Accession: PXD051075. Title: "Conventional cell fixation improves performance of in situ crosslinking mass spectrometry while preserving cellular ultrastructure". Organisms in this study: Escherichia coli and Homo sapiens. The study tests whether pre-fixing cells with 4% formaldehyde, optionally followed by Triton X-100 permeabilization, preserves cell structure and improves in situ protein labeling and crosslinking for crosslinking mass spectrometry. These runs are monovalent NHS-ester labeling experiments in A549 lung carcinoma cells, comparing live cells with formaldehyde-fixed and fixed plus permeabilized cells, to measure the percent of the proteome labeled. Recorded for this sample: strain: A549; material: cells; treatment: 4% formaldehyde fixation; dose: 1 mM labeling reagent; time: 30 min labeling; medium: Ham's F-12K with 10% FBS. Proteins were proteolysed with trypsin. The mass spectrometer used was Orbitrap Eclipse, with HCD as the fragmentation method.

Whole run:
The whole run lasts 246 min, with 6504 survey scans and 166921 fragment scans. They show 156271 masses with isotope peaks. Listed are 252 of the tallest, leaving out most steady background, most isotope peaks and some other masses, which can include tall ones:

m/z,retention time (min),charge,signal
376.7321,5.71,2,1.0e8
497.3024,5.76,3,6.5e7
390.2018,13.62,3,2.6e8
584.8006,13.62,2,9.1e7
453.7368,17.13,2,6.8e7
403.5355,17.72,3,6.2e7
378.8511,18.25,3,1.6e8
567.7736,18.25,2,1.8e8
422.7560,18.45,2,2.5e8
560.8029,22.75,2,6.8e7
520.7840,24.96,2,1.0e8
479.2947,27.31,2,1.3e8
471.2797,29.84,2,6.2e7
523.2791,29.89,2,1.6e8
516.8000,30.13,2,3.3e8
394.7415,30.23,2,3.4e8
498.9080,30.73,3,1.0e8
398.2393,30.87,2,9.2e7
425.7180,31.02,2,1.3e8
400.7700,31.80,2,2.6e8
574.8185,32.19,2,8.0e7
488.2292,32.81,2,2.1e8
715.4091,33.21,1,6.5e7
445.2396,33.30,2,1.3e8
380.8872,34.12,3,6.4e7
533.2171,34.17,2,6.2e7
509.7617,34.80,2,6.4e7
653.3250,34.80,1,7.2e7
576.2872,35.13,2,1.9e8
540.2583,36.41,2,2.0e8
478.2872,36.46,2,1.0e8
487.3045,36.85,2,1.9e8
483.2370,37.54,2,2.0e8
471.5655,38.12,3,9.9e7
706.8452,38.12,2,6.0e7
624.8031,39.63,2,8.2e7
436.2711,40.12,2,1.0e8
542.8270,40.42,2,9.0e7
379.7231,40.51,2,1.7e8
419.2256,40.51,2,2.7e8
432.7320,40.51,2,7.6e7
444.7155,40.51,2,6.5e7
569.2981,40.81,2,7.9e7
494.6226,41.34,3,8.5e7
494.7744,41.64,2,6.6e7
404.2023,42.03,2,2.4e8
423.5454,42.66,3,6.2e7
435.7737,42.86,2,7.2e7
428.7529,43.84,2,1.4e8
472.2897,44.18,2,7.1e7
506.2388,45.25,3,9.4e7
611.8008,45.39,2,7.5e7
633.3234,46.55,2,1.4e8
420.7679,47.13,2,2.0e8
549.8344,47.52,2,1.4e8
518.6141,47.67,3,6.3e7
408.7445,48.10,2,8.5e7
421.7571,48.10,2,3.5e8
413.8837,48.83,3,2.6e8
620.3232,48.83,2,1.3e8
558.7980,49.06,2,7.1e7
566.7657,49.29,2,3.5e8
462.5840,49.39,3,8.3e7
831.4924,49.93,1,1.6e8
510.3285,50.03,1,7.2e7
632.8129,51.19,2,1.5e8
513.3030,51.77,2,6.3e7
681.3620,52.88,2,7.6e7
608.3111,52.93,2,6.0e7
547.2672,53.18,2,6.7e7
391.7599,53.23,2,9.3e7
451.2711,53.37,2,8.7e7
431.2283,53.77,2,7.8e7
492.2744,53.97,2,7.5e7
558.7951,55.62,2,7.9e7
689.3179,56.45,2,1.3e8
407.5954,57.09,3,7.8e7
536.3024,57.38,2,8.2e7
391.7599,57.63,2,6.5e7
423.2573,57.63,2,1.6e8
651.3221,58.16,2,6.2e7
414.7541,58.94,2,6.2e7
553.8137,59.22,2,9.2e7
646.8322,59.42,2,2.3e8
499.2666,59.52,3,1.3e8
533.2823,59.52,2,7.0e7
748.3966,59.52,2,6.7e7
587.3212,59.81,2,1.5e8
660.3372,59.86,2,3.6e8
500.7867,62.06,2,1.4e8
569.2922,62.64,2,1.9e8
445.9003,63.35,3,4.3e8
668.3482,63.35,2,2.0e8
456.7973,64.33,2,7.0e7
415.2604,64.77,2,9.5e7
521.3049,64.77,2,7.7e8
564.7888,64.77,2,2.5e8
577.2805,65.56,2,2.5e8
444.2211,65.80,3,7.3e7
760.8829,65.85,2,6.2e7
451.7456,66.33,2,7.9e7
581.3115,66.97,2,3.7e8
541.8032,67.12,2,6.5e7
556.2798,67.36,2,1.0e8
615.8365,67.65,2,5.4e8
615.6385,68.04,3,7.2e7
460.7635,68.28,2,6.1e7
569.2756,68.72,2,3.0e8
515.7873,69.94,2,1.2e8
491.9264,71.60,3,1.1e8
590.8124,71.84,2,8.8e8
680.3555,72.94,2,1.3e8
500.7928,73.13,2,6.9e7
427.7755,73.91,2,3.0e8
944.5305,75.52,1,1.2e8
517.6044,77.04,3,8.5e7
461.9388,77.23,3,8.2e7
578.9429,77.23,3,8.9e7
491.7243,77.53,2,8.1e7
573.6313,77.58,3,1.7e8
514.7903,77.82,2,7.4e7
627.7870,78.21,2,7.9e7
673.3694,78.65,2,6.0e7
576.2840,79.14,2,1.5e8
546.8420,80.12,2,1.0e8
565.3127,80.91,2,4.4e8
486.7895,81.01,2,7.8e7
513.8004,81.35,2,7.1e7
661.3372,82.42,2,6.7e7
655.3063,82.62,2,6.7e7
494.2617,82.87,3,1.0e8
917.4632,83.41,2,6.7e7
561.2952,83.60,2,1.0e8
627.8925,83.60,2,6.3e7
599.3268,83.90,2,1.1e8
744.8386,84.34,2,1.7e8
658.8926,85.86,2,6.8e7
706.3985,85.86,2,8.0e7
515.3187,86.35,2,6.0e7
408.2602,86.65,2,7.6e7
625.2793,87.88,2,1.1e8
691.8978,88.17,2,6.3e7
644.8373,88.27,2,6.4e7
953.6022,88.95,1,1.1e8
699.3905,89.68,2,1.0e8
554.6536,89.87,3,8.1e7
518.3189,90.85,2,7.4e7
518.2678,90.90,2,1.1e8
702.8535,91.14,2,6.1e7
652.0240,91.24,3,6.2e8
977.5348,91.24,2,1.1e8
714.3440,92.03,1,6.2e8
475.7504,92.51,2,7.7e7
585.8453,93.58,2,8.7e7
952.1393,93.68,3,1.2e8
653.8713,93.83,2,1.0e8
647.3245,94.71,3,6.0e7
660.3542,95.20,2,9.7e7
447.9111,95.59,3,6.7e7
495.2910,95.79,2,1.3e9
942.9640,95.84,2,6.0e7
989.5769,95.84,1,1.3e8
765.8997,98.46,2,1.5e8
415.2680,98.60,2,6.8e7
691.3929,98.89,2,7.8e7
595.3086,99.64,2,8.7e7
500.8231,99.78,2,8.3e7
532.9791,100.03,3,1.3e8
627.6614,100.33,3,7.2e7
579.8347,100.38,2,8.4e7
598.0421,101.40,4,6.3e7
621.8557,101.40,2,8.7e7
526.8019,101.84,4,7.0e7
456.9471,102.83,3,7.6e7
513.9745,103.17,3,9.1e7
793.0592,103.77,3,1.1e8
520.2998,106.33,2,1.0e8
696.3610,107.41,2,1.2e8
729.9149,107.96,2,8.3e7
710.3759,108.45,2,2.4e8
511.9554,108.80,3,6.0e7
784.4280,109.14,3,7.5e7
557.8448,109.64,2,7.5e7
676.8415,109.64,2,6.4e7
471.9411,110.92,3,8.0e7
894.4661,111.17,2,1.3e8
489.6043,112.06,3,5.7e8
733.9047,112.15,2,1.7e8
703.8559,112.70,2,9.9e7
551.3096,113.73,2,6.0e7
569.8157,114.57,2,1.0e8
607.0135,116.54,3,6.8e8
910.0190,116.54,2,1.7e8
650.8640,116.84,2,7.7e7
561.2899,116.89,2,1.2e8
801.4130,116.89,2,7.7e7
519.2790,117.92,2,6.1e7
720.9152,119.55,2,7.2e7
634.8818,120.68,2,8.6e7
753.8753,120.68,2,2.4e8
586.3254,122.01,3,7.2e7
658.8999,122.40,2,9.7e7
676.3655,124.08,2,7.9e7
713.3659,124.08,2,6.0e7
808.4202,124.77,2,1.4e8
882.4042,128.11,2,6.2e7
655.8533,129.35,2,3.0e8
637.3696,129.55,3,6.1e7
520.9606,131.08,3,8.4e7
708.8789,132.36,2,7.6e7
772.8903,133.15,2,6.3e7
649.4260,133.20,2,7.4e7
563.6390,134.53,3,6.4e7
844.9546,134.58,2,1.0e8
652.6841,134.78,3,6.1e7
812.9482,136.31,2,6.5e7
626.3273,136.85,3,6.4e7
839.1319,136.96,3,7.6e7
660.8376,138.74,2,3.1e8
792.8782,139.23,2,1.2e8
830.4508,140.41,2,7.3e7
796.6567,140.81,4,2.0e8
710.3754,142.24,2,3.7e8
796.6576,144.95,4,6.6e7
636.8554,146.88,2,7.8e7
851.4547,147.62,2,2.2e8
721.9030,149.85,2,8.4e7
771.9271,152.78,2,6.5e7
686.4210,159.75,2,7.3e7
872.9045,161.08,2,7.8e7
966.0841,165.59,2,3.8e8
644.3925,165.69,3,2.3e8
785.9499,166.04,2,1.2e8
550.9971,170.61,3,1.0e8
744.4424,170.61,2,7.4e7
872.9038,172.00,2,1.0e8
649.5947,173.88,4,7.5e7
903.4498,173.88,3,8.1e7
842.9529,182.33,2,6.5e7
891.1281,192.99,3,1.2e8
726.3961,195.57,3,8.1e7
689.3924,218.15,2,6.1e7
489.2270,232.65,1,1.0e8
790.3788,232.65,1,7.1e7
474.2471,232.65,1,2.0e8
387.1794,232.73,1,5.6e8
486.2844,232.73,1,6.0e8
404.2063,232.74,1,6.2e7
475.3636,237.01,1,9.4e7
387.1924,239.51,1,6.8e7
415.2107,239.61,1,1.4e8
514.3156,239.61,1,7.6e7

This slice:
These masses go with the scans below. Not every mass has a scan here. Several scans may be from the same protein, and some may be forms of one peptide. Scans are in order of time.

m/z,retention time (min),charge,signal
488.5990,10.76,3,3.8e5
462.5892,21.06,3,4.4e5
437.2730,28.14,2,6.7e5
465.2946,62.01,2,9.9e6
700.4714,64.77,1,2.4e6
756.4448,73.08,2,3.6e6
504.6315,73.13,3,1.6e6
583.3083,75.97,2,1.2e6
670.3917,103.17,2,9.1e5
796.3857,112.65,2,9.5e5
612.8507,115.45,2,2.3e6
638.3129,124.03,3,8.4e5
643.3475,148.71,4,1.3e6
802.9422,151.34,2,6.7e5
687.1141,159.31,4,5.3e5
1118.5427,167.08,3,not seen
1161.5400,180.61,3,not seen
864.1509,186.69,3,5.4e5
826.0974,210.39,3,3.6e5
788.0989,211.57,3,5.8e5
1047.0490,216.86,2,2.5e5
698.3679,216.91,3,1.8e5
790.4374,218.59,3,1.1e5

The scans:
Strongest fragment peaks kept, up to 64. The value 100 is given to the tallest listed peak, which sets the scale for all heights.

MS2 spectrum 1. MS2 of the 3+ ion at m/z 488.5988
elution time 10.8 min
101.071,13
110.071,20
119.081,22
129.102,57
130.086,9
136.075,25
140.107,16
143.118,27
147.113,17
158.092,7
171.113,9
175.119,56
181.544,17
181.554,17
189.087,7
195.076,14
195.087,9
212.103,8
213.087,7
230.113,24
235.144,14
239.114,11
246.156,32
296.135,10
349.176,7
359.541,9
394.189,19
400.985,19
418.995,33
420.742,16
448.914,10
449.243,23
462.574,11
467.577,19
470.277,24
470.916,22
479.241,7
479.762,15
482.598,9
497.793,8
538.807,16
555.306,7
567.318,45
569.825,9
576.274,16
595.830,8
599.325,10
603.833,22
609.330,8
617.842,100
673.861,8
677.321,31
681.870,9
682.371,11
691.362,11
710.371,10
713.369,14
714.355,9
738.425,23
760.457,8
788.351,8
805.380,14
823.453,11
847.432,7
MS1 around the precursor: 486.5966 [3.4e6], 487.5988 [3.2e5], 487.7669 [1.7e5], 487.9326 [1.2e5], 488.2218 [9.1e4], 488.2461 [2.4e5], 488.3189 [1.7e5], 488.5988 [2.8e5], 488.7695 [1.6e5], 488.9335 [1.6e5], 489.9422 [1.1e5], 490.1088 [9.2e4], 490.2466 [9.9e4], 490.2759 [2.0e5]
Ion assignments: 617.842 is y11^2, 175.119 is y1, 567.318 is y10^2, 230.113 is b2, 470.277 is y8^2, 110.071 is Imm-H, 420.742 is y7^2, 538.807 is y9^2, 101.071 is Imm-Q, 823.453 is y7-NH3, 682.371 is y12^2 isotope, 296.135 is TGH internal, 710.371 is y6-NH3, 681.870 is y12^2, 482.598 is parent-H2O^3, 609.330 is y11-NH3^2, 212.103 is b2-H2O, 158.092 is y1-NH3, 213.087 is b2-NH3
Call: TQTGHVLGNPQRR, 99%
From: E3 ubiquitin-protein ligase RNF213 (RNF213, Q63HN8)

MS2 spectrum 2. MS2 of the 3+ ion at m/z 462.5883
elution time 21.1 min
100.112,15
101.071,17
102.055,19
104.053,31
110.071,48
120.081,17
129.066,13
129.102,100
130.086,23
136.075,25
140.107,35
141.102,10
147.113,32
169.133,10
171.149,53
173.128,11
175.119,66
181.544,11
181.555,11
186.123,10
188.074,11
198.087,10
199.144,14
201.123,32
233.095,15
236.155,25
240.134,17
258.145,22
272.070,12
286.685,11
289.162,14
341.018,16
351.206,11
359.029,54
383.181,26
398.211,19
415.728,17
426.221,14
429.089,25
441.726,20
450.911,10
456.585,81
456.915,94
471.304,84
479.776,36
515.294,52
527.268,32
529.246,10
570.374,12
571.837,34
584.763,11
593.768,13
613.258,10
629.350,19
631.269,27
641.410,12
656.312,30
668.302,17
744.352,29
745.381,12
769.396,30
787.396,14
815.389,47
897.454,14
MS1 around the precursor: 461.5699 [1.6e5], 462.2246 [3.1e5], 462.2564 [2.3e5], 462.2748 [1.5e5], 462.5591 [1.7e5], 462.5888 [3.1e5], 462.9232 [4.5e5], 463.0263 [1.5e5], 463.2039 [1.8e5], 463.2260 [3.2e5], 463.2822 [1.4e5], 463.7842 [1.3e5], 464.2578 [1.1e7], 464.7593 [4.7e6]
Ion assignments: 456.915 is parent-NH3^3, 456.585 is parent-H2O^3, 175.119 is y1, 515.294 is y8^2, 479.776 is y7^2, 571.837 is y9^2, 629.350 is y10^2, 102.055 is Imm-E, 101.071 is a1, 415.728 is y6^2, 286.685 is y4^2, 351.206 is y5^2
Call: QDLAKEEIQRR, 99%
From: Nuclear pore complex protein Nup88 (NUP88, Q99567)

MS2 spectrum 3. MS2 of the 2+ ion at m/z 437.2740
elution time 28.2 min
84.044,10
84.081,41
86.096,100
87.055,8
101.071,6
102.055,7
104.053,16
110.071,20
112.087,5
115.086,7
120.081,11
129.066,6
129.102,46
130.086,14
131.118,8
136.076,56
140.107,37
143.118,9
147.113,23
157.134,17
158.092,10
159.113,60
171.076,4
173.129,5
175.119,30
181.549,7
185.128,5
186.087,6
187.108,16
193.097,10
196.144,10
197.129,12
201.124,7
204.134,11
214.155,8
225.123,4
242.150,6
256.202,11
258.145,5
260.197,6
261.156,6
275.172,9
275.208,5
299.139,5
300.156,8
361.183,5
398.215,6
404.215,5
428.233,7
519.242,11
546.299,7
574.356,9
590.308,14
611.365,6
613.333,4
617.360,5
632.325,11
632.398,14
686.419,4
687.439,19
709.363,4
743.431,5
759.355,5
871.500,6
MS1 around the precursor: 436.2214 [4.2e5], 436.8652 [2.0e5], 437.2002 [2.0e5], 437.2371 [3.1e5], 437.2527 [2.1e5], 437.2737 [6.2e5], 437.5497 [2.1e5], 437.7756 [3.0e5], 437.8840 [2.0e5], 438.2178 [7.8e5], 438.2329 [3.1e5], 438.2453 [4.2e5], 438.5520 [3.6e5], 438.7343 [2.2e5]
Ion assignments: 86.096 is Imm-L/I, 159.113 is a2, 129.102 is y1-H2O, 84.081 is Imm-K-NH3, 147.113 is y1, 687.439 is y6, 187.108 is b2, 130.086 is y1-NH3, 574.356 is y5, 300.156 is LAD internal, 275.208 is y2
Call: SVLADIKK, 98%
From: Transcriptional regulator ATRX (ATRX, P46100)

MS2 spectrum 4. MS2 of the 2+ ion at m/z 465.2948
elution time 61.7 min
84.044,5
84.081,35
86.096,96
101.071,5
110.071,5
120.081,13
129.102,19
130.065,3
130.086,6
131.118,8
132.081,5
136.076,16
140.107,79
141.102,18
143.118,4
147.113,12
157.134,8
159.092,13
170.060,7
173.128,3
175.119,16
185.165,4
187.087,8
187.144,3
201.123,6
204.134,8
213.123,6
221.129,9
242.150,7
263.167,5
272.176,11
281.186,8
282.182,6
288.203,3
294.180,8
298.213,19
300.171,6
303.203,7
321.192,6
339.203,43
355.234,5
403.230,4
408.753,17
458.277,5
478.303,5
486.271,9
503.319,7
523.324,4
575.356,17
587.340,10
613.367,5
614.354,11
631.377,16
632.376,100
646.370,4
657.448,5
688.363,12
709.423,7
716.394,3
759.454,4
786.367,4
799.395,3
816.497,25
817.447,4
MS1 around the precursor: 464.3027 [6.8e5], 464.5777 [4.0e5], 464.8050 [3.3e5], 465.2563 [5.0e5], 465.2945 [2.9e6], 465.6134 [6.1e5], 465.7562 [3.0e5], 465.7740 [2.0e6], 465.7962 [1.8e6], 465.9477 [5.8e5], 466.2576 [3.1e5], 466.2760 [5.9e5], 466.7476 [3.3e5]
Ion assignments: 86.096 is Imm-L/I, 84.081 is Imm-K-NH3, 129.102 is y1-H2O, 575.356 is y5, 120.081 is Imm-F, 147.113 is y1, 294.180 is y2, 242.150 is b3, 282.182 is LPA internal, 130.086 is y1-NH3, 478.303 is y4, 101.071 is a2, 355.234 is b4, 523.324 is b6
Call: AGLLPALFK, 98%
From: Growth/differentiation factor 9 (GDF9, O60383)

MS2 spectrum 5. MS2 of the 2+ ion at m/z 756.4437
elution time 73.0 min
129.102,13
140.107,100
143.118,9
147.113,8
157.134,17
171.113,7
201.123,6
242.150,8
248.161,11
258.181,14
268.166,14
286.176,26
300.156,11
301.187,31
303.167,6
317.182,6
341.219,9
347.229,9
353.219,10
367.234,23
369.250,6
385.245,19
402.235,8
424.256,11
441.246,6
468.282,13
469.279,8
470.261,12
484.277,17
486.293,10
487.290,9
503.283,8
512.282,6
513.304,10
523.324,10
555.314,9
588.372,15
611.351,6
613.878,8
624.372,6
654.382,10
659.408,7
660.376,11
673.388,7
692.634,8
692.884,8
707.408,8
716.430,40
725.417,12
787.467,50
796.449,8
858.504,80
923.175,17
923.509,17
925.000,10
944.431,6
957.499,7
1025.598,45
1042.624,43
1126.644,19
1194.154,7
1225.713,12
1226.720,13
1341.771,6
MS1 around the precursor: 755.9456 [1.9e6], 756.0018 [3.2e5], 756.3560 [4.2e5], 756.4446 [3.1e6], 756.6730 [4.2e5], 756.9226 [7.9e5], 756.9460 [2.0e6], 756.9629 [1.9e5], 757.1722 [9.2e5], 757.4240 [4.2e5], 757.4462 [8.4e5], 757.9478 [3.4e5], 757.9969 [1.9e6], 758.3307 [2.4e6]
Ion assignments: 858.504 is y8, 787.467 is y7, 1025.598 is y10-NH3, 1042.624 is y10, 286.176 is b3, 157.134 is a2, 268.166 is b3-H2O, 258.181 is a3, 1226.720 is y12, 129.102 is y1-H2O, 470.261 is b5, 725.417 is b8, 654.382 is b7, 353.219 is PLAA internal, 513.304 is y10-NH3^2, 147.113 is y1, 707.408 is b8-H2O
Call: AITSPLAAGSK[Propionyl]PSKK, 25%; else AITSPLAAGSKPSK[Propionyl]K, 10%; else something unlisted, 65%
The fragments leave the site open.
From: HMG domain-containing protein 4 (HMGXB4, Q9UGU5), if the peptide is right

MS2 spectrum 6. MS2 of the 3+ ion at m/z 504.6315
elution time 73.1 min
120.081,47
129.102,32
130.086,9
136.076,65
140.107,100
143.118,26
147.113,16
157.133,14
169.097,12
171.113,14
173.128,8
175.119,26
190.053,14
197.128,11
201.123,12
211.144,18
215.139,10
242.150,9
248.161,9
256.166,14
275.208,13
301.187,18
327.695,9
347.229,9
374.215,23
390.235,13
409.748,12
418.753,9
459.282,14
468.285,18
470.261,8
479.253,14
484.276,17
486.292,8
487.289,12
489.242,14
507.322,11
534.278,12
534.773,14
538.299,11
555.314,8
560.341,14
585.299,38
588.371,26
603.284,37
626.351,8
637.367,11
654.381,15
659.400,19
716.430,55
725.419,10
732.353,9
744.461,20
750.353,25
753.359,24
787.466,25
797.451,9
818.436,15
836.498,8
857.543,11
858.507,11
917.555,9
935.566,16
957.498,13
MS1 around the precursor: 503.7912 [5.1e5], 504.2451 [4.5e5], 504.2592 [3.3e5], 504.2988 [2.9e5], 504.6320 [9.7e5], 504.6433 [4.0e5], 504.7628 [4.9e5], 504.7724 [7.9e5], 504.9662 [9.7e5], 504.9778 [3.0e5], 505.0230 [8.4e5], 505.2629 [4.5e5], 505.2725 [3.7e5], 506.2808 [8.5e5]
Ion assignments: 129.102 is y1-H2O, 787.466 is y7, 147.113 is y1, 654.381 is b7, 157.133 is a2, 275.208 is y2, 858.507 is y8, 725.419 is b8, 130.086 is y1-NH3, 470.261 is b5
Call: AITSPLAAGSK[Propionyl]PSKK, 35%; else something unlisted, 65%
From: HMG domain-containing protein 4 (HMGXB4, Q9UGU5), if the peptide is right

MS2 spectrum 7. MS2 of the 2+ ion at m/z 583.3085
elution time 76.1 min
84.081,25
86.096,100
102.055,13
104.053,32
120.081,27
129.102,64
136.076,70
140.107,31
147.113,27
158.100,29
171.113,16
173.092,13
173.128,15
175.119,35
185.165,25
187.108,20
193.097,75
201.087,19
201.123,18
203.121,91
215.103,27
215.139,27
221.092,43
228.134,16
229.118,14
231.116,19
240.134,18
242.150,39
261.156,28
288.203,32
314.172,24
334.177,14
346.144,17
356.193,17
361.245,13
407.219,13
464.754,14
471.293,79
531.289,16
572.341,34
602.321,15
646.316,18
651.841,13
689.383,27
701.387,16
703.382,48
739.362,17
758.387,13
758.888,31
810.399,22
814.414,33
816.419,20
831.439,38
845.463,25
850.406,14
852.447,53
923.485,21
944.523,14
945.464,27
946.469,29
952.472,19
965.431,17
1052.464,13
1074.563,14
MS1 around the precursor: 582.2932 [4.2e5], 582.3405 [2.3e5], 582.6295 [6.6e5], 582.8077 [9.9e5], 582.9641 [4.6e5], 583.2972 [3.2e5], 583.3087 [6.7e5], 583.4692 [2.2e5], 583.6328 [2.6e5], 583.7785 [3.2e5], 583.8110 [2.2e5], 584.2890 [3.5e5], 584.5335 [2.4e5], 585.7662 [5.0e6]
Ion assignments: 86.096 is Imm-L/I, 471.293 is y4, 193.097 is a2, 136.076 is Imm-Y, 129.102 is y1-H2O, 703.382 is y6, 221.092 is b2, 831.439 is y7, 572.341 is y5, 814.414 is y7-NH3, 104.053 is Imm-M, 261.156 is y2, 147.113 is y1, 84.081 is Imm-K-NH3, 334.177 is b3, 944.523 is y8, 407.219 is y7-H2O^2
Call: GYIQMTPLNK via the M+1 peak, 90%
From: Multidrug resistance-associated protein 1 (ABCC1, P33527)
Probable co-eluting peptide: EAIYNDVLTK/2 at m/z 583.31, with 201.087 is b2, 314.172 is b3, 361.245 is y3, 689.383 is y6, 852.447 is y7

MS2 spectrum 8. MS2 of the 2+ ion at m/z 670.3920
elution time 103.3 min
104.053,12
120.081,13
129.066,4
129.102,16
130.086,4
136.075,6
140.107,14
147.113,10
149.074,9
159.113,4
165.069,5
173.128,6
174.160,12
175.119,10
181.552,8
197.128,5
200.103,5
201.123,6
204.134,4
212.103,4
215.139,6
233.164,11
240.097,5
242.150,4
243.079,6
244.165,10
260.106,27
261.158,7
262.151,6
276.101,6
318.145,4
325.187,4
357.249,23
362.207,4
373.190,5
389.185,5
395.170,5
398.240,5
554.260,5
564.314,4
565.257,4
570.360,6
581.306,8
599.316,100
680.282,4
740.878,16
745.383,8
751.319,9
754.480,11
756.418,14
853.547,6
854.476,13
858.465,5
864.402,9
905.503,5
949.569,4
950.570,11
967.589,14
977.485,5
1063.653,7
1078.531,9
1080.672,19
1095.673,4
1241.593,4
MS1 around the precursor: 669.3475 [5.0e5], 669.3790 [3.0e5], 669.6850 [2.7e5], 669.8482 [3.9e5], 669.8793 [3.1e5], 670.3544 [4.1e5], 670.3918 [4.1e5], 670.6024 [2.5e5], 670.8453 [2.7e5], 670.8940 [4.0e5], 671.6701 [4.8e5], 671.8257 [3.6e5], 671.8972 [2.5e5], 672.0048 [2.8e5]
Ion assignments: 260.106 is b2, 357.249 is y3, 1080.672 is y9, 129.102 is y1-H2O, 967.589 is y8, 104.053 is Imm-M, 754.480 is y6, 950.570 is y8-NH3, 147.113 is y1, 1063.653 is y9-NH3, 243.079 is b2-NH3, 570.360 is y5, 853.547 is y7, 398.240 is NVK[Propionyl] internal, 373.190 is b3, 130.086 is y1-NH3
Call: MQLNVK[Propionyl]NVPLK, 90%
From: E3 ubiquitin-protein ligase RNF213 (RNF213, Q63HN8)

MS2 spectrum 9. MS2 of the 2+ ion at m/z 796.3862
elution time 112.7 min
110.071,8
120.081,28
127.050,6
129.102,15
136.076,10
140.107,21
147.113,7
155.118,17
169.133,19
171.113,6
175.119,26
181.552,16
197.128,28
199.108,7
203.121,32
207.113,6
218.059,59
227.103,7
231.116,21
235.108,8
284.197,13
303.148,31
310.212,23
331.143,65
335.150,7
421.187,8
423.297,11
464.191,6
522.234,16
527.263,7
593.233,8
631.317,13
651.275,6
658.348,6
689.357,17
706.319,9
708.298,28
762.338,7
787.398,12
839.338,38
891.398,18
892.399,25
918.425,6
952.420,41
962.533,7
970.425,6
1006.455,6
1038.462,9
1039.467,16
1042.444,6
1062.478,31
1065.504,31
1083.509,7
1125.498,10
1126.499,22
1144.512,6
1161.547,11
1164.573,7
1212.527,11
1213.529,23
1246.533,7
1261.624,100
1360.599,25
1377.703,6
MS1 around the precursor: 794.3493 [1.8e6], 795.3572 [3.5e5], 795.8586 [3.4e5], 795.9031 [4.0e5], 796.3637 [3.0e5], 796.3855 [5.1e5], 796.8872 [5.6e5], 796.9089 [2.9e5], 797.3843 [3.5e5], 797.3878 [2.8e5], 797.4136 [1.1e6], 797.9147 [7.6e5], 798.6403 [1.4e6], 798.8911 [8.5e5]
Ion assignments: 1261.624 is y12, 331.143 is b3, 218.059 is b2, 952.420 is y9, 839.338 is y8, 1065.504 is y10, 303.148 is a3, 708.298 is y7, 197.128 is PV internal, 310.212 is IPV internal, 169.133 is PV-CO internal, 522.234 is y5, 129.102 is y1-H2O, 631.317 is y12^2, 423.297 is IPVI internal, 421.187 is y4, 147.113 is y1, 527.263 is b5, 1164.573 is y11, 171.113 is GI internal, 651.275 is y6
Call: C[Carbamidomethyl]GIPVIIMGETGC[Carbamidomethyl]GK, 99%
From: E3 ubiquitin-protein ligase RNF213 (RNF213, Q63HN8)
Probable co-eluting peptide: VMFSSFGQIEEC[Carbamidomethyl]R/2 at m/z 795.36, with 175.119 is y1, 231.116 is b2, 335.150 is y2, 464.191 is y3, 593.233 is y4, 706.319 is y5, 891.398 is y7, 1038.462 is y8, 1125.498 is y9, 1212.527 is y10

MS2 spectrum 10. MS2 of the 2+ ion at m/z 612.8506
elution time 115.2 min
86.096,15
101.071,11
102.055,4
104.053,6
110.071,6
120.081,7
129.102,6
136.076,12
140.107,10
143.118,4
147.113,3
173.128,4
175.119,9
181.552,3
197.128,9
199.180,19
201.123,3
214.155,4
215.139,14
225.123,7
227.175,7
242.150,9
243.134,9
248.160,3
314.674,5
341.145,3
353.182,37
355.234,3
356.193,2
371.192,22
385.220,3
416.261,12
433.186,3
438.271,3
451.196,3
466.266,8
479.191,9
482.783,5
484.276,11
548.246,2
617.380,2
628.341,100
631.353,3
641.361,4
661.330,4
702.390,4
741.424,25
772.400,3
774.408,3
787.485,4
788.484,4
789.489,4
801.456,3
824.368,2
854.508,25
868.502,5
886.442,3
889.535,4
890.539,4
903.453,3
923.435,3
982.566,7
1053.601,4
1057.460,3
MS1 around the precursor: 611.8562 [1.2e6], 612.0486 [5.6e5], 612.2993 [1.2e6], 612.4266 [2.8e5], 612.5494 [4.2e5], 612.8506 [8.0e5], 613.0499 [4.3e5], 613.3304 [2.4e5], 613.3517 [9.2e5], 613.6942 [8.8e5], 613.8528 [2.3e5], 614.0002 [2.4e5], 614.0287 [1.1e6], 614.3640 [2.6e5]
Ion assignments: 628.341 is y5, 353.182 is b3-H2O, 854.508 is y7, 741.424 is y6, 371.192 is b3, 199.180 is LI-CO internal, 86.096 is Imm-L/I, 215.139 is a2, 416.261 is y3, 484.276 is b4, 101.071 is Imm-Q, 243.134 is b2, 242.150 is LQ internal, 175.119 is y1, 466.266 is b4-H2O, 982.566 is y8, 225.123 is b2-H2O, 227.175 is LI internal, 482.783 is y8-H2O^2, 314.674 is y5^2, 214.155 is LQ-CO internal, 102.055 is a1, 355.234 is LQL internal, 341.145 is PDQ internal
Call: ELQLIPDQLR, 99%
From: Nuclear pore complex protein Nup88 (NUP88, Q99567)

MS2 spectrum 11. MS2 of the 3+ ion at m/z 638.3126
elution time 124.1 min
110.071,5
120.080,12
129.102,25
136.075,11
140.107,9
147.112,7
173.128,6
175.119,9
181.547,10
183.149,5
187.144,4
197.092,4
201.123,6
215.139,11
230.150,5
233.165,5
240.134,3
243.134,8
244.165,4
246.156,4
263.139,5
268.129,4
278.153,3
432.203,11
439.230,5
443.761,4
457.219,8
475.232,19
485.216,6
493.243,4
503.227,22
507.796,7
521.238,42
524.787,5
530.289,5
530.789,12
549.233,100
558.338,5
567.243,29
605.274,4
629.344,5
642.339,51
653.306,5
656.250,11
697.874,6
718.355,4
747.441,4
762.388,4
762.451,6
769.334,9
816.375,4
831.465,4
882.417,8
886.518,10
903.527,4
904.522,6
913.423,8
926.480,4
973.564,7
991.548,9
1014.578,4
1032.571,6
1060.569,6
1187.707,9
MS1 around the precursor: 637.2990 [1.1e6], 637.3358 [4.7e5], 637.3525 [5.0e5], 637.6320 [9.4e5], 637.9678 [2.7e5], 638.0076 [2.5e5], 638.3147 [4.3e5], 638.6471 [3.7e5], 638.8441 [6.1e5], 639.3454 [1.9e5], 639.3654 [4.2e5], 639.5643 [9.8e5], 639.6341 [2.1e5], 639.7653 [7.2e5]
Ion assignments: 642.339 is y5, 120.080 is Imm-F, 656.250 is b5, 432.203 is y3, 175.119 is y1, 769.334 is b6, 882.417 is b7, 697.874 is y11^2, 110.071 is Imm-H, 629.344 is y10^2, 762.388 is y12^2
Call: C[Pyro-carbamidomethyl]FVEHILC[Carbamidomethyl]TKPLPC[Carbamidomethyl]R, 70%; else something unlisted, 30%
From: Nuclear pore complex protein Nup88 (NUP88, Q99567), if the peptide is right

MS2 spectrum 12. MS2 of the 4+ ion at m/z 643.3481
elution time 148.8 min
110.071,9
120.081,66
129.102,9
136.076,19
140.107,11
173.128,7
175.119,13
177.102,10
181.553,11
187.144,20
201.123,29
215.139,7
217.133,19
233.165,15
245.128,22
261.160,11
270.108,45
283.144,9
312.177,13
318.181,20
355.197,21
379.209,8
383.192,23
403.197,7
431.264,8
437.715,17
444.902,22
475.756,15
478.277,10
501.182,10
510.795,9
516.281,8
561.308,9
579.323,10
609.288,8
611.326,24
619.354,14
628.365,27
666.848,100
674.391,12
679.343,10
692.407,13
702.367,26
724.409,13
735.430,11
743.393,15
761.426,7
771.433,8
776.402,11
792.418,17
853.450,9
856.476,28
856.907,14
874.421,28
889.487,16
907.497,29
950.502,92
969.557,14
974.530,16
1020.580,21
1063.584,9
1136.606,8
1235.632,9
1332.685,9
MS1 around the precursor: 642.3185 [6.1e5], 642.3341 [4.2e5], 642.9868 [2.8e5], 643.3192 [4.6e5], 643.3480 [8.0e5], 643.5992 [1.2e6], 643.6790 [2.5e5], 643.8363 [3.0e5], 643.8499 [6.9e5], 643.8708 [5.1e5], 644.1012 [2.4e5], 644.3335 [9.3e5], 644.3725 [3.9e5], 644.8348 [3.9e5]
Ion assignments: 666.848 is y12^2, 950.502 is y8, 120.081 is Imm-F, 270.108 is PGD internal, 201.123 is VT internal, 907.497 is b8, 702.367 is y13^2, 611.326 is y5, 383.192 is PGDL internal, 444.902 is y12^3, 355.197 is y9^3, 1020.580 is b9, 187.144 is TI-CO internal, 889.487 is b8-H2O, 233.165 is LF-CO internal, 475.756 is y8^2, 312.177 is y2, 724.409 is y6, 175.119 is y1, 692.407 is b6, 674.391 is b6-H2O, 261.160 is LF internal, 478.277 is b4, 579.323 is b5, 1063.584 is y9, 853.450 is y7, 561.308 is b5-H2O, 1332.685 is y12, 110.071 is Imm-H, 1235.632 is y11, 510.795 is b9^2, 379.209 is b3, 609.288 is PGDLPE internal, 215.139 is TI internal, 173.128 is VT-CO internal, 761.426 is b7-H2O
Call: LQHVTISQLFAPGDLPELGLEHR, 99%
From: E3 ubiquitin-protein ligase RNF213 (RNF213, Q63HN8)

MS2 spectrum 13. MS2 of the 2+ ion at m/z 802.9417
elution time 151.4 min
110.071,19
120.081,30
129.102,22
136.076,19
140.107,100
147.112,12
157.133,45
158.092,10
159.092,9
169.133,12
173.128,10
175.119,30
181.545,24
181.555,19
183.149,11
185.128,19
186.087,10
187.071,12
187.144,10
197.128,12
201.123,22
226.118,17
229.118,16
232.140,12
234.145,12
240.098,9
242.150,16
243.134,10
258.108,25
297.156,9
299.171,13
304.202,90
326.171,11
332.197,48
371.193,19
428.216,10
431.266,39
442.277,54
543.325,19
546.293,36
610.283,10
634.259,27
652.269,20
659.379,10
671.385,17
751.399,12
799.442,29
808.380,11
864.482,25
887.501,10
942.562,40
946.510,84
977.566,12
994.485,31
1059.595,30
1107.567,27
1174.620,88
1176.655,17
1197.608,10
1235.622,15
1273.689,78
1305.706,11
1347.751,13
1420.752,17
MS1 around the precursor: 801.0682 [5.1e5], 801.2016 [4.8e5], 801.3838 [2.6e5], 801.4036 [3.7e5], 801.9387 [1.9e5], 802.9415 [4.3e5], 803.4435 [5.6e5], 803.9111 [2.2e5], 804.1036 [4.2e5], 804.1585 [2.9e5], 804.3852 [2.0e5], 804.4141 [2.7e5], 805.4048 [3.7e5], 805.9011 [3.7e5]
Ion assignments: 304.202 is a2, 1174.620 is y10, 946.510 is y8, 1273.689 is y11, 442.277 is y4, 332.197 is b2, 157.133 is a1, 431.266 is b3, 546.293 is b4, 1059.595 is y9, 175.119 is y1, 120.081 is Imm-F, 799.442 is y7, 201.123 is DI-CO internal, 543.325 is y5, 671.385 is y6, 1420.752 is y12, 229.118 is DI internal, 232.140 is y2, 659.379 is b5, 158.092 is y1-NH3
Call: K[Propionyl]FVDIFQQTPLGR, 85%; else something unlisted, 15%
From: E3 ubiquitin-protein ligase RNF213 (RNF213, Q63HN8)

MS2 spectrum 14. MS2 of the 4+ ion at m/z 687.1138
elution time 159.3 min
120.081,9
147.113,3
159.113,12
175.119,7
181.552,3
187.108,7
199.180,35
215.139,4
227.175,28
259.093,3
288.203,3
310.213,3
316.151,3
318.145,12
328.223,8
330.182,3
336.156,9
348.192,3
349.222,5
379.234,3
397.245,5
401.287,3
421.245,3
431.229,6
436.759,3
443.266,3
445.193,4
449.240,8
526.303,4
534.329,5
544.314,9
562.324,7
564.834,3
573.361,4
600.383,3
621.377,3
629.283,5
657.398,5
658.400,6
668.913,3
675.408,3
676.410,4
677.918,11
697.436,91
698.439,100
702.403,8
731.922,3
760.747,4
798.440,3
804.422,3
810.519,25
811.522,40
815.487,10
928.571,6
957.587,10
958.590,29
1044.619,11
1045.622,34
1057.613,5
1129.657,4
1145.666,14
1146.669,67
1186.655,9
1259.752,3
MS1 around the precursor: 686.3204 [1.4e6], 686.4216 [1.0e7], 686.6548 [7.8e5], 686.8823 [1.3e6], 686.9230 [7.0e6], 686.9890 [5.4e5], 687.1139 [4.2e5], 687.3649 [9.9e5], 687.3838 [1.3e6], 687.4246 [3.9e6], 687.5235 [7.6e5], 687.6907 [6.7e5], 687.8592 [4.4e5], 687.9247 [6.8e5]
Ion assignments: 175.119 is y1, 629.283 is b5, 760.747 is y20^3, 1129.657 is y10, 804.422 is y7, 288.203 is y2, 731.922 is y13^2
Call: HAAWYPSEILDPHVVLLTSDNVIR, 90%
From: Nuclear pore complex protein Nup88 (NUP88, Q99567)
Probable co-eluting peptide: SVEELLEAELLK/2 at m/z 686.88, with 147.113 is y1, 187.108 is b2, 316.151 is b3, 445.193 is b4, 573.361 is y5, 702.403 is y6, 815.487 is y7, 928.571 is y8, 1057.613 is y9, 1186.655 is y10

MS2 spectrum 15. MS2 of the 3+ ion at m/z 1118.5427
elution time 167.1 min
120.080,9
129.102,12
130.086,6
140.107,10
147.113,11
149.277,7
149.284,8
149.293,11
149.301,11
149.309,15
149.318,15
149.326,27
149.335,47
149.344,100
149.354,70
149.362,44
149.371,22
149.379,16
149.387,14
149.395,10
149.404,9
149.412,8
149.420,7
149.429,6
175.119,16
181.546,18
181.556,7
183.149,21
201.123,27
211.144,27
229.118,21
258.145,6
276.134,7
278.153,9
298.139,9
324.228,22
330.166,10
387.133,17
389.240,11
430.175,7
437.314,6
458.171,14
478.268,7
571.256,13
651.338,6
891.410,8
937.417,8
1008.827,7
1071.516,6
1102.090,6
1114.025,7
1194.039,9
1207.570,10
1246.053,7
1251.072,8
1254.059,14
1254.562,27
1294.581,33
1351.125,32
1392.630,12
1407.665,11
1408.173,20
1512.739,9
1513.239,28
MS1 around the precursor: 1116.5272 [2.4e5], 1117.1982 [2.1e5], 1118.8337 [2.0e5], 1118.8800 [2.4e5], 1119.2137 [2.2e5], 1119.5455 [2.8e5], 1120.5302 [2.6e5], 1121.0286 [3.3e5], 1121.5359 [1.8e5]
Ion assignments: 1294.581 is y21^2, 1351.125 is y22^2, 1513.239 is y25^2 isotope, 201.123 is a2, 324.228 is PLI internal, 229.118 is b2, 1408.173 is y23^2 isotope, 129.102 is y1-H2O, 389.240 is y3, 1407.665 is y23^2, 147.113 is y1, 330.166 is b3, 1512.739 is y25^2, 120.080 is Imm-F, 1194.039 is y19^2, 1251.072 is y20^2, 891.410 is y7-NH3, 1114.025 is y18^2, 1008.827 is y25^3, 258.145 is y2-H2O, 130.086 is y1-NH3, 437.314 is PLIL internal, 651.338 is y5
Call: DLTPLILSNC[Carbamidomethyl]QYQVEEGRETVQEFDLEK, 90%
From: E3 ubiquitin-protein ligase RNF213 (RNF213, Q63HN8)

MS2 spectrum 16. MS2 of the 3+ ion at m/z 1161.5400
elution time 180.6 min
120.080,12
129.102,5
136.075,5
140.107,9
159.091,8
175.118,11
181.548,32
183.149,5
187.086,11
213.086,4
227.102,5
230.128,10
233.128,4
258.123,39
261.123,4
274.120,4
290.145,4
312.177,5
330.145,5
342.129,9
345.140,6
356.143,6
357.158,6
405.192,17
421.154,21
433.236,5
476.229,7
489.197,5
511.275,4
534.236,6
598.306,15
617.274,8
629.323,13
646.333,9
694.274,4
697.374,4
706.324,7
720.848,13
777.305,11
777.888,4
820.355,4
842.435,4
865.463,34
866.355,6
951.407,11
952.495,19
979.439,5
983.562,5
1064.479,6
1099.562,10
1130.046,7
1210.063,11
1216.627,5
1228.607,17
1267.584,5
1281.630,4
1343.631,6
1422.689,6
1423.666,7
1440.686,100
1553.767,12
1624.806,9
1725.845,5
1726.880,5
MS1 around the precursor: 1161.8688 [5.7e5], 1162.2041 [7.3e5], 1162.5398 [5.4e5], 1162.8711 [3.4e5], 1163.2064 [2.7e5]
Ion assignments: 1440.686 is y13, 258.123 is b2, 865.463 is y8, 421.154 is C[Carbamidomethyl]PY internal, 952.495 is y9, 1228.607 is y11, 405.192 is b3, 598.306 is y5, 720.848 is y13^2, 120.080 is Imm-F, 1553.767 is y14, 175.118 is y1, 951.407 is b8, 1210.063 is y21^2, 1099.562 is y10, 230.128 is a2, 1624.806 is y15, 342.129 is PDE internal, 159.091 is Imm-W, 476.229 is b4, 1423.666 is y13-NH3, 706.324 is PYC[Carbamidomethyl]LTA internal, 1130.046 is y20^2, 1343.631 is y12, 1064.479 is b9, 345.140 is SEQ internal, 534.236 is IC[Carbamidomethyl]PY internal, 1725.845 is y16, 136.075 is Imm-Y, 489.197 is PDEF internal, 312.177 is y2, 433.236 is y8^2, 213.086 is PD internal, 820.355 is b7, 233.128 is PY-CO internal, 261.123 is PY internal, 274.120 is IC[Carbamidomethyl] internal, 511.275 is y4, 697.374 is y6
Call: AWFASEQMIC[Carbamidomethyl]PYC[Carbamidomethyl]LTALPDEFSPAVSQAHR, 99%
From: E3 ubiquitin-protein ligase RNF213 (RNF213, Q63HN8)

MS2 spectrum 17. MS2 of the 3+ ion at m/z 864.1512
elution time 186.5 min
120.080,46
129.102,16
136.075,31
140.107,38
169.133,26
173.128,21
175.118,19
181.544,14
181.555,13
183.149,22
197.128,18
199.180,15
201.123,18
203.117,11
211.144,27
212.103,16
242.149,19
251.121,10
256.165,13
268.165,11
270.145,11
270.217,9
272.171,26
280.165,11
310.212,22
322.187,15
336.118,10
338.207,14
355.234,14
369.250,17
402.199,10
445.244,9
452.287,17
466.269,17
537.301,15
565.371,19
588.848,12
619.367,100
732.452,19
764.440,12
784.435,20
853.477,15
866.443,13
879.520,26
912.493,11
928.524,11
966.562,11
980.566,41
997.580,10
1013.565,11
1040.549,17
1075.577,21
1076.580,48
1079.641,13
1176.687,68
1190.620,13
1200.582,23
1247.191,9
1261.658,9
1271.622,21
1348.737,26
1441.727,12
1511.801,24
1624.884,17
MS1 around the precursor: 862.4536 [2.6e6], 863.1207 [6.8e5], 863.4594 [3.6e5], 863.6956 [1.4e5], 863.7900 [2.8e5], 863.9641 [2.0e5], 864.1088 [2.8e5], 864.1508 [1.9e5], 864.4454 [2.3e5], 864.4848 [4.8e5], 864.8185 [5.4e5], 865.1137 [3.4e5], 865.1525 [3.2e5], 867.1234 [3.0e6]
Ion assignments: 619.367 is y5, 1176.687 is y10, 120.080 is Imm-F, 980.566 is y8, 136.075 is Imm-Y, 211.144 is LP internal, 169.133 is PV-CO internal, 879.520 is y7, 272.171 is y2, 1348.737 is y12, 1511.801 is b14, 183.149 is LP-CO internal, 173.128 is a2, 732.452 is y6, 565.371 is PVAK[Propionyl]I internal, 175.118 is y1, 201.123 is b2, 197.128 is PV internal, 369.250 is AK[Propionyl]I internal, 452.287 is PVAK[Propionyl] internal, 1624.884 is y14, 212.103 is NP internal, 853.477 is b8, 355.234 is VAK[Propionyl] internal, 1079.641 is b10, 256.165 is AK[Propionyl] internal, 588.848 is y10^2, 270.145 is b3-H2O, 268.165 is PVA internal, 966.562 is b9, 336.118 is YGD internal, 402.199 is b4, 445.244 is PVTF internal
Call: ISSNPVAK[Propionyl]IIYGDPVTFLPHLPR, 90%
From: E3 ubiquitin-protein ligase RNF213 (RNF213, Q63HN8)

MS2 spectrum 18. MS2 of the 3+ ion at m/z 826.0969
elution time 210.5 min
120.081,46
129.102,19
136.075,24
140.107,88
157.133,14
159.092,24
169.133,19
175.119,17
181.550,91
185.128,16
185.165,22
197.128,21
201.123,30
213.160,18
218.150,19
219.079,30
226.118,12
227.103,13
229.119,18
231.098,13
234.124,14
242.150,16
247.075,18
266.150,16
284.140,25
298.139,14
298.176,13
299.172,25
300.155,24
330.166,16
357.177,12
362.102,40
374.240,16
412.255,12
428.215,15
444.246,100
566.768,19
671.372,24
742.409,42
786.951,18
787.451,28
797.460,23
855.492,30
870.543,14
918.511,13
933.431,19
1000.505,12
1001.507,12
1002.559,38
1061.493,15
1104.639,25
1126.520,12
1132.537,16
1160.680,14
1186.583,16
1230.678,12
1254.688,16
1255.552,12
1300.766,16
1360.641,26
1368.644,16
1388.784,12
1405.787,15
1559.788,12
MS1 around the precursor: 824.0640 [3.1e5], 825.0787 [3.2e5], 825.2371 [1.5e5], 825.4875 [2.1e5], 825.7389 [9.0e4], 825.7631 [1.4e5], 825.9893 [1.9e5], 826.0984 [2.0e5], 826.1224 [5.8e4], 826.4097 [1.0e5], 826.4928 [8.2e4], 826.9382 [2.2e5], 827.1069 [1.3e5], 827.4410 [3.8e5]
Ion assignments: 444.246 is y4, 120.081 is Imm-F, 742.409 is y7, 1002.559 is y9, 201.123 is y2-NH3, 855.492 is y8, 1360.641 is b12, 299.172 is LAN internal, 300.155 is ALD internal, 671.372 is y6, 218.150 is y2, 566.768 is b10^2, 933.431 is b8, 129.102 is y1-H2O, 330.166 is y3-NH3, 1132.537 is b10, 428.215 is DIQA internal, 1061.493 is b9, 234.124 is a2, 298.139 is PEA internal, 1230.678 is y11, 412.255 is LANL internal, 357.177 is GK[Propionyl]D internal
Call: NFSGK[Propionyl]DDIQALDIFLANLPEAK via the M+1 peak, 90%
From: E3 ubiquitin-protein ligase RNF213 (RNF213, Q63HN8)

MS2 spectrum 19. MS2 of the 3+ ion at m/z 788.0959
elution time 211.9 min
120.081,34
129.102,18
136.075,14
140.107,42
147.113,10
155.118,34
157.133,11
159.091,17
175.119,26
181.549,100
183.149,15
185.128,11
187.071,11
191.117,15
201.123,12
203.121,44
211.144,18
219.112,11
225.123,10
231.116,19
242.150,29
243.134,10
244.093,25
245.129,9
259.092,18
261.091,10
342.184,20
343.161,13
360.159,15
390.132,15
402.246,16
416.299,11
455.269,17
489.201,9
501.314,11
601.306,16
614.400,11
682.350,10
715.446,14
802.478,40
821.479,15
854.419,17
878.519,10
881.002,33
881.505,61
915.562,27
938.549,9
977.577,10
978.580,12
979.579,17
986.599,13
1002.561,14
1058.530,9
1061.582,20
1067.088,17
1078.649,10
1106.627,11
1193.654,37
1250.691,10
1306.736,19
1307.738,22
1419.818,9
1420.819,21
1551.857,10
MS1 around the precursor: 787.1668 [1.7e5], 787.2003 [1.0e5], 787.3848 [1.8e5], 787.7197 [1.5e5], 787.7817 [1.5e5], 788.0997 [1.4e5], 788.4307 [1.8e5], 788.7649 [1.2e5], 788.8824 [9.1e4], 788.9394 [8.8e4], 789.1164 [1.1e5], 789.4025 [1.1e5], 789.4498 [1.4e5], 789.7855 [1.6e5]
Ion assignments: 881.505 is y15^2 isotope, 203.121 is a2, 1193.654 is y10, 120.081 is Imm-F, 881.002 is y15^2, 175.119 is y1, 1307.738 is y11 isotope, 342.184 is PLM internal, 1306.736 is y11, 231.116 is b2, 455.269 is LPLM internal, 390.132 is MEE internal, 360.159 is b3, 978.580 is y8 isotope, 416.299 is y3, 1106.627 is y9, 977.577 is y8, 489.201 is b4, 1419.818 is y12
Call: VMEELPLMLLSEFSLVDKLR, 99%
From: E3 ubiquitin-protein ligase RNF213 (RNF213, Q63HN8)

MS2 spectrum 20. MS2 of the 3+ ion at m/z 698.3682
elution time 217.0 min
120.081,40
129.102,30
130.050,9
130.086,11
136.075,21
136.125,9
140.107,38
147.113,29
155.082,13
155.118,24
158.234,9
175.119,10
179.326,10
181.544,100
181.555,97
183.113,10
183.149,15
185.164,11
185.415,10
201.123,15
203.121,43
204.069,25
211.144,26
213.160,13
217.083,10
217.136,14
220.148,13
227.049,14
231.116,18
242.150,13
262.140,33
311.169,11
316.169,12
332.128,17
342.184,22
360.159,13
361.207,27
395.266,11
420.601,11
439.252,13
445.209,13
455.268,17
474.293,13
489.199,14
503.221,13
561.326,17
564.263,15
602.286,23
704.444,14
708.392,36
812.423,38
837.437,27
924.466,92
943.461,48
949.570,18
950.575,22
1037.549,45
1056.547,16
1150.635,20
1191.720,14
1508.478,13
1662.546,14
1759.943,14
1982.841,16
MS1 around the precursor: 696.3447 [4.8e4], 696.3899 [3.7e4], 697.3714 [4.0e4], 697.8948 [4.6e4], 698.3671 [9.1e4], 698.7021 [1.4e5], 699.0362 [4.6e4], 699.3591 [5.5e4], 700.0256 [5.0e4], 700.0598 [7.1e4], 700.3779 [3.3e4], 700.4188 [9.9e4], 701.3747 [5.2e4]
Compared with scan 19, this peptide measures about 269.18 Da lighter. Shared peaks include scan 19's b2, b3 and b4. Shifted by that mass: that scan's y3 to 147.113 (y1 here), y8 to 708.392 (y6 here), y9 to 837.437 (y7 here), y10 to 924.466 (y8 here), y11 to 1037.549 (y9 here).
Ion assignments: 924.466 is y8, 943.461 is b8, 1037.549 is y9, 203.121 is a2, 120.081 is Imm-F, 812.423 is b7, 708.392 is y6, 262.140 is y2, 129.102 is y1-H2O, 147.113 is y1, 361.207 is y3, 837.437 is y7, 211.144 is LP internal, 602.286 is b5, 342.184 is PLM internal, 1150.635 is y10, 231.116 is b2, 455.268 is LPLM internal, 561.326 is y5, 1056.547 is b9, 201.123 is LS internal, 183.149 is LP-CO internal, 489.199 is b4, 474.293 is y4, 213.160 is LV internal, 360.159 is b3, 130.086 is y1-NH3, 185.164 is LV-CO internal, 183.113 is LS-H2O internal, 217.083 is SE internal
Call: VMEELPLMLLSEFSLVDK, 99%
From: E3 ubiquitin-protein ligase RNF213 (RNF213, Q63HN8)

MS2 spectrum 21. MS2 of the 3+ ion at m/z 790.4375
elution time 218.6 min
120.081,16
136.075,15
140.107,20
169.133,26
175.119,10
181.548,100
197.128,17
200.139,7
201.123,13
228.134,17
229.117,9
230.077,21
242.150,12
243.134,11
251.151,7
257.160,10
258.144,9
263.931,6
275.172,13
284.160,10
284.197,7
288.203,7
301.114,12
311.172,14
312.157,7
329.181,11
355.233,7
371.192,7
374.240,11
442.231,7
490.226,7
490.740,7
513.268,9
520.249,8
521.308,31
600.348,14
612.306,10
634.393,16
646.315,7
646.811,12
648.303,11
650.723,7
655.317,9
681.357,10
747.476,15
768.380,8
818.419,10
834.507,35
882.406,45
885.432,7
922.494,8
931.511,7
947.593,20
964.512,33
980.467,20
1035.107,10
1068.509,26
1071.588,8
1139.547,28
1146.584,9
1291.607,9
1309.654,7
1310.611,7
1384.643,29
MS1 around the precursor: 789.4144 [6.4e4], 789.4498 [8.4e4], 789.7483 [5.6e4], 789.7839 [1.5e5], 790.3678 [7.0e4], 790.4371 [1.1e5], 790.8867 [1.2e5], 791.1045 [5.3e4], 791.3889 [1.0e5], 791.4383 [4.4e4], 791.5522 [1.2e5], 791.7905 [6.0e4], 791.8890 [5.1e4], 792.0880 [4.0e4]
Ion assignments: 834.507 is y7, 521.308 is y4, 230.077 is b2, 947.593 is y8, 980.467 is b9, 634.393 is y5, 120.081 is Imm-F, 747.476 is y6, 275.172 is y2, 301.114 is b3, 374.240 is y3, 257.160 is y2-H2O, 1035.107 is y18^2, 1291.607 is b12-H2O, 655.317 is b12^2, 258.144 is y2-NH3, 646.315 is b12-H2O^2, 490.740 is b9^2
Call: DNAPPEKEVIESLLSLLFVQK, 99%
From: E3 ubiquitin-protein ligase RNF213 (RNF213, Q63HN8)

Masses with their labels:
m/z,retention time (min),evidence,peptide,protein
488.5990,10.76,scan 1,TQTGHVLGNPQRR,RNF213
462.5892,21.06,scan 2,QDLAKEEIQRR,NUP88
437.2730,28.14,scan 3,SVLADIKK,ATRX
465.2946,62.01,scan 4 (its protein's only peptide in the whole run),AGLLPALFK,GDF9 (rests on one peptide)
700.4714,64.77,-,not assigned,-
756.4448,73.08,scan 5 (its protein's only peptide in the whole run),AITSPLAAGSK[Propionyl]PSKK (only a guess),"HMGXB4, if the peptide is right (rests on one peptide)"
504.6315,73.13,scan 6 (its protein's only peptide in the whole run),AITSPLAAGSK[Propionyl]PSKK (only a guess),"HMGXB4, if the peptide is right (rests on one peptide)"
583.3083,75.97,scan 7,GYIQMTPLNK via the M+1 peak,ABCC1
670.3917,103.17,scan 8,MQLNVK[Propionyl]NVPLK,RNF213
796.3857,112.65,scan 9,C[Carbamidomethyl]GIPVIIMGETGC[Carbamidomethyl]GK,RNF213
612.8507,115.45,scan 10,ELQLIPDQLR,NUP88
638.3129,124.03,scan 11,C[Pyro-carbamidomethyl]FVEHILC[Carbamidomethyl]TKPLPC[Carbamidomethyl]R (uncertain),"NUP88, if the peptide is right"
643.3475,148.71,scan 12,LQHVTISQLFAPGDLPELGLEHR,RNF213
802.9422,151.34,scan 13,K[Propionyl]FVDIFQQTPLGR,RNF213
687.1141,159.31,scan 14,HAAWYPSEILDPHVVLLTSDNVIR,NUP88
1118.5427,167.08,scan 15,DLTPLILSNC[Carbamidomethyl]QYQVEEGRETVQEFDLEK,RNF213
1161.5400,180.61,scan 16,AWFASEQMIC[Carbamidomethyl]PYC[Carbamidomethyl]LTALPDEFSPAVSQAHR,RNF213
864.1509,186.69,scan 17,ISSNPVAK[Propionyl]IIYGDPVTFLPHLPR,RNF213
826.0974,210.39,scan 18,NFSGK[Propionyl]DDIQALDIFLANLPEAK via the M+1 peak,RNF213
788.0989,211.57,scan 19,VMEELPLMLLSEFSLVDKLR,RNF213
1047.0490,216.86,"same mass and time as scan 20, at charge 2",VMEELPLMLLSEFSLVDK,RNF213
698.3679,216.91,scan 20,VMEELPLMLLSEFSLVDK,RNF213
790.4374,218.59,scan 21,DNAPPEKEVIESLLSLLFVQK,RNF213

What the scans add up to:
- Scans 1, 8, 9, 12, 13, 15, 16, 17, 18, 19, 20 and 21: 12 peptides of E3 ubiquitin-protein ligase RNF213 (RNF213, Q63HN8). These scans cover residues 1760-1779, 2011-2021, 2412-2426, 2986-3007, 3458-3480, 3738-3750, 4023-4052, 4080-4100, 4553-4565, 4709-4731 and 4928-4955 of its 5207 residues.
- Scans 2, 10 and 14: 3 peptides of Nuclear pore complex protein Nup88 (NUP88, Q99567). These scans cover residues 175-198, 580-590 and 664-673 of its 741 residues. Scan 11 may belong here too.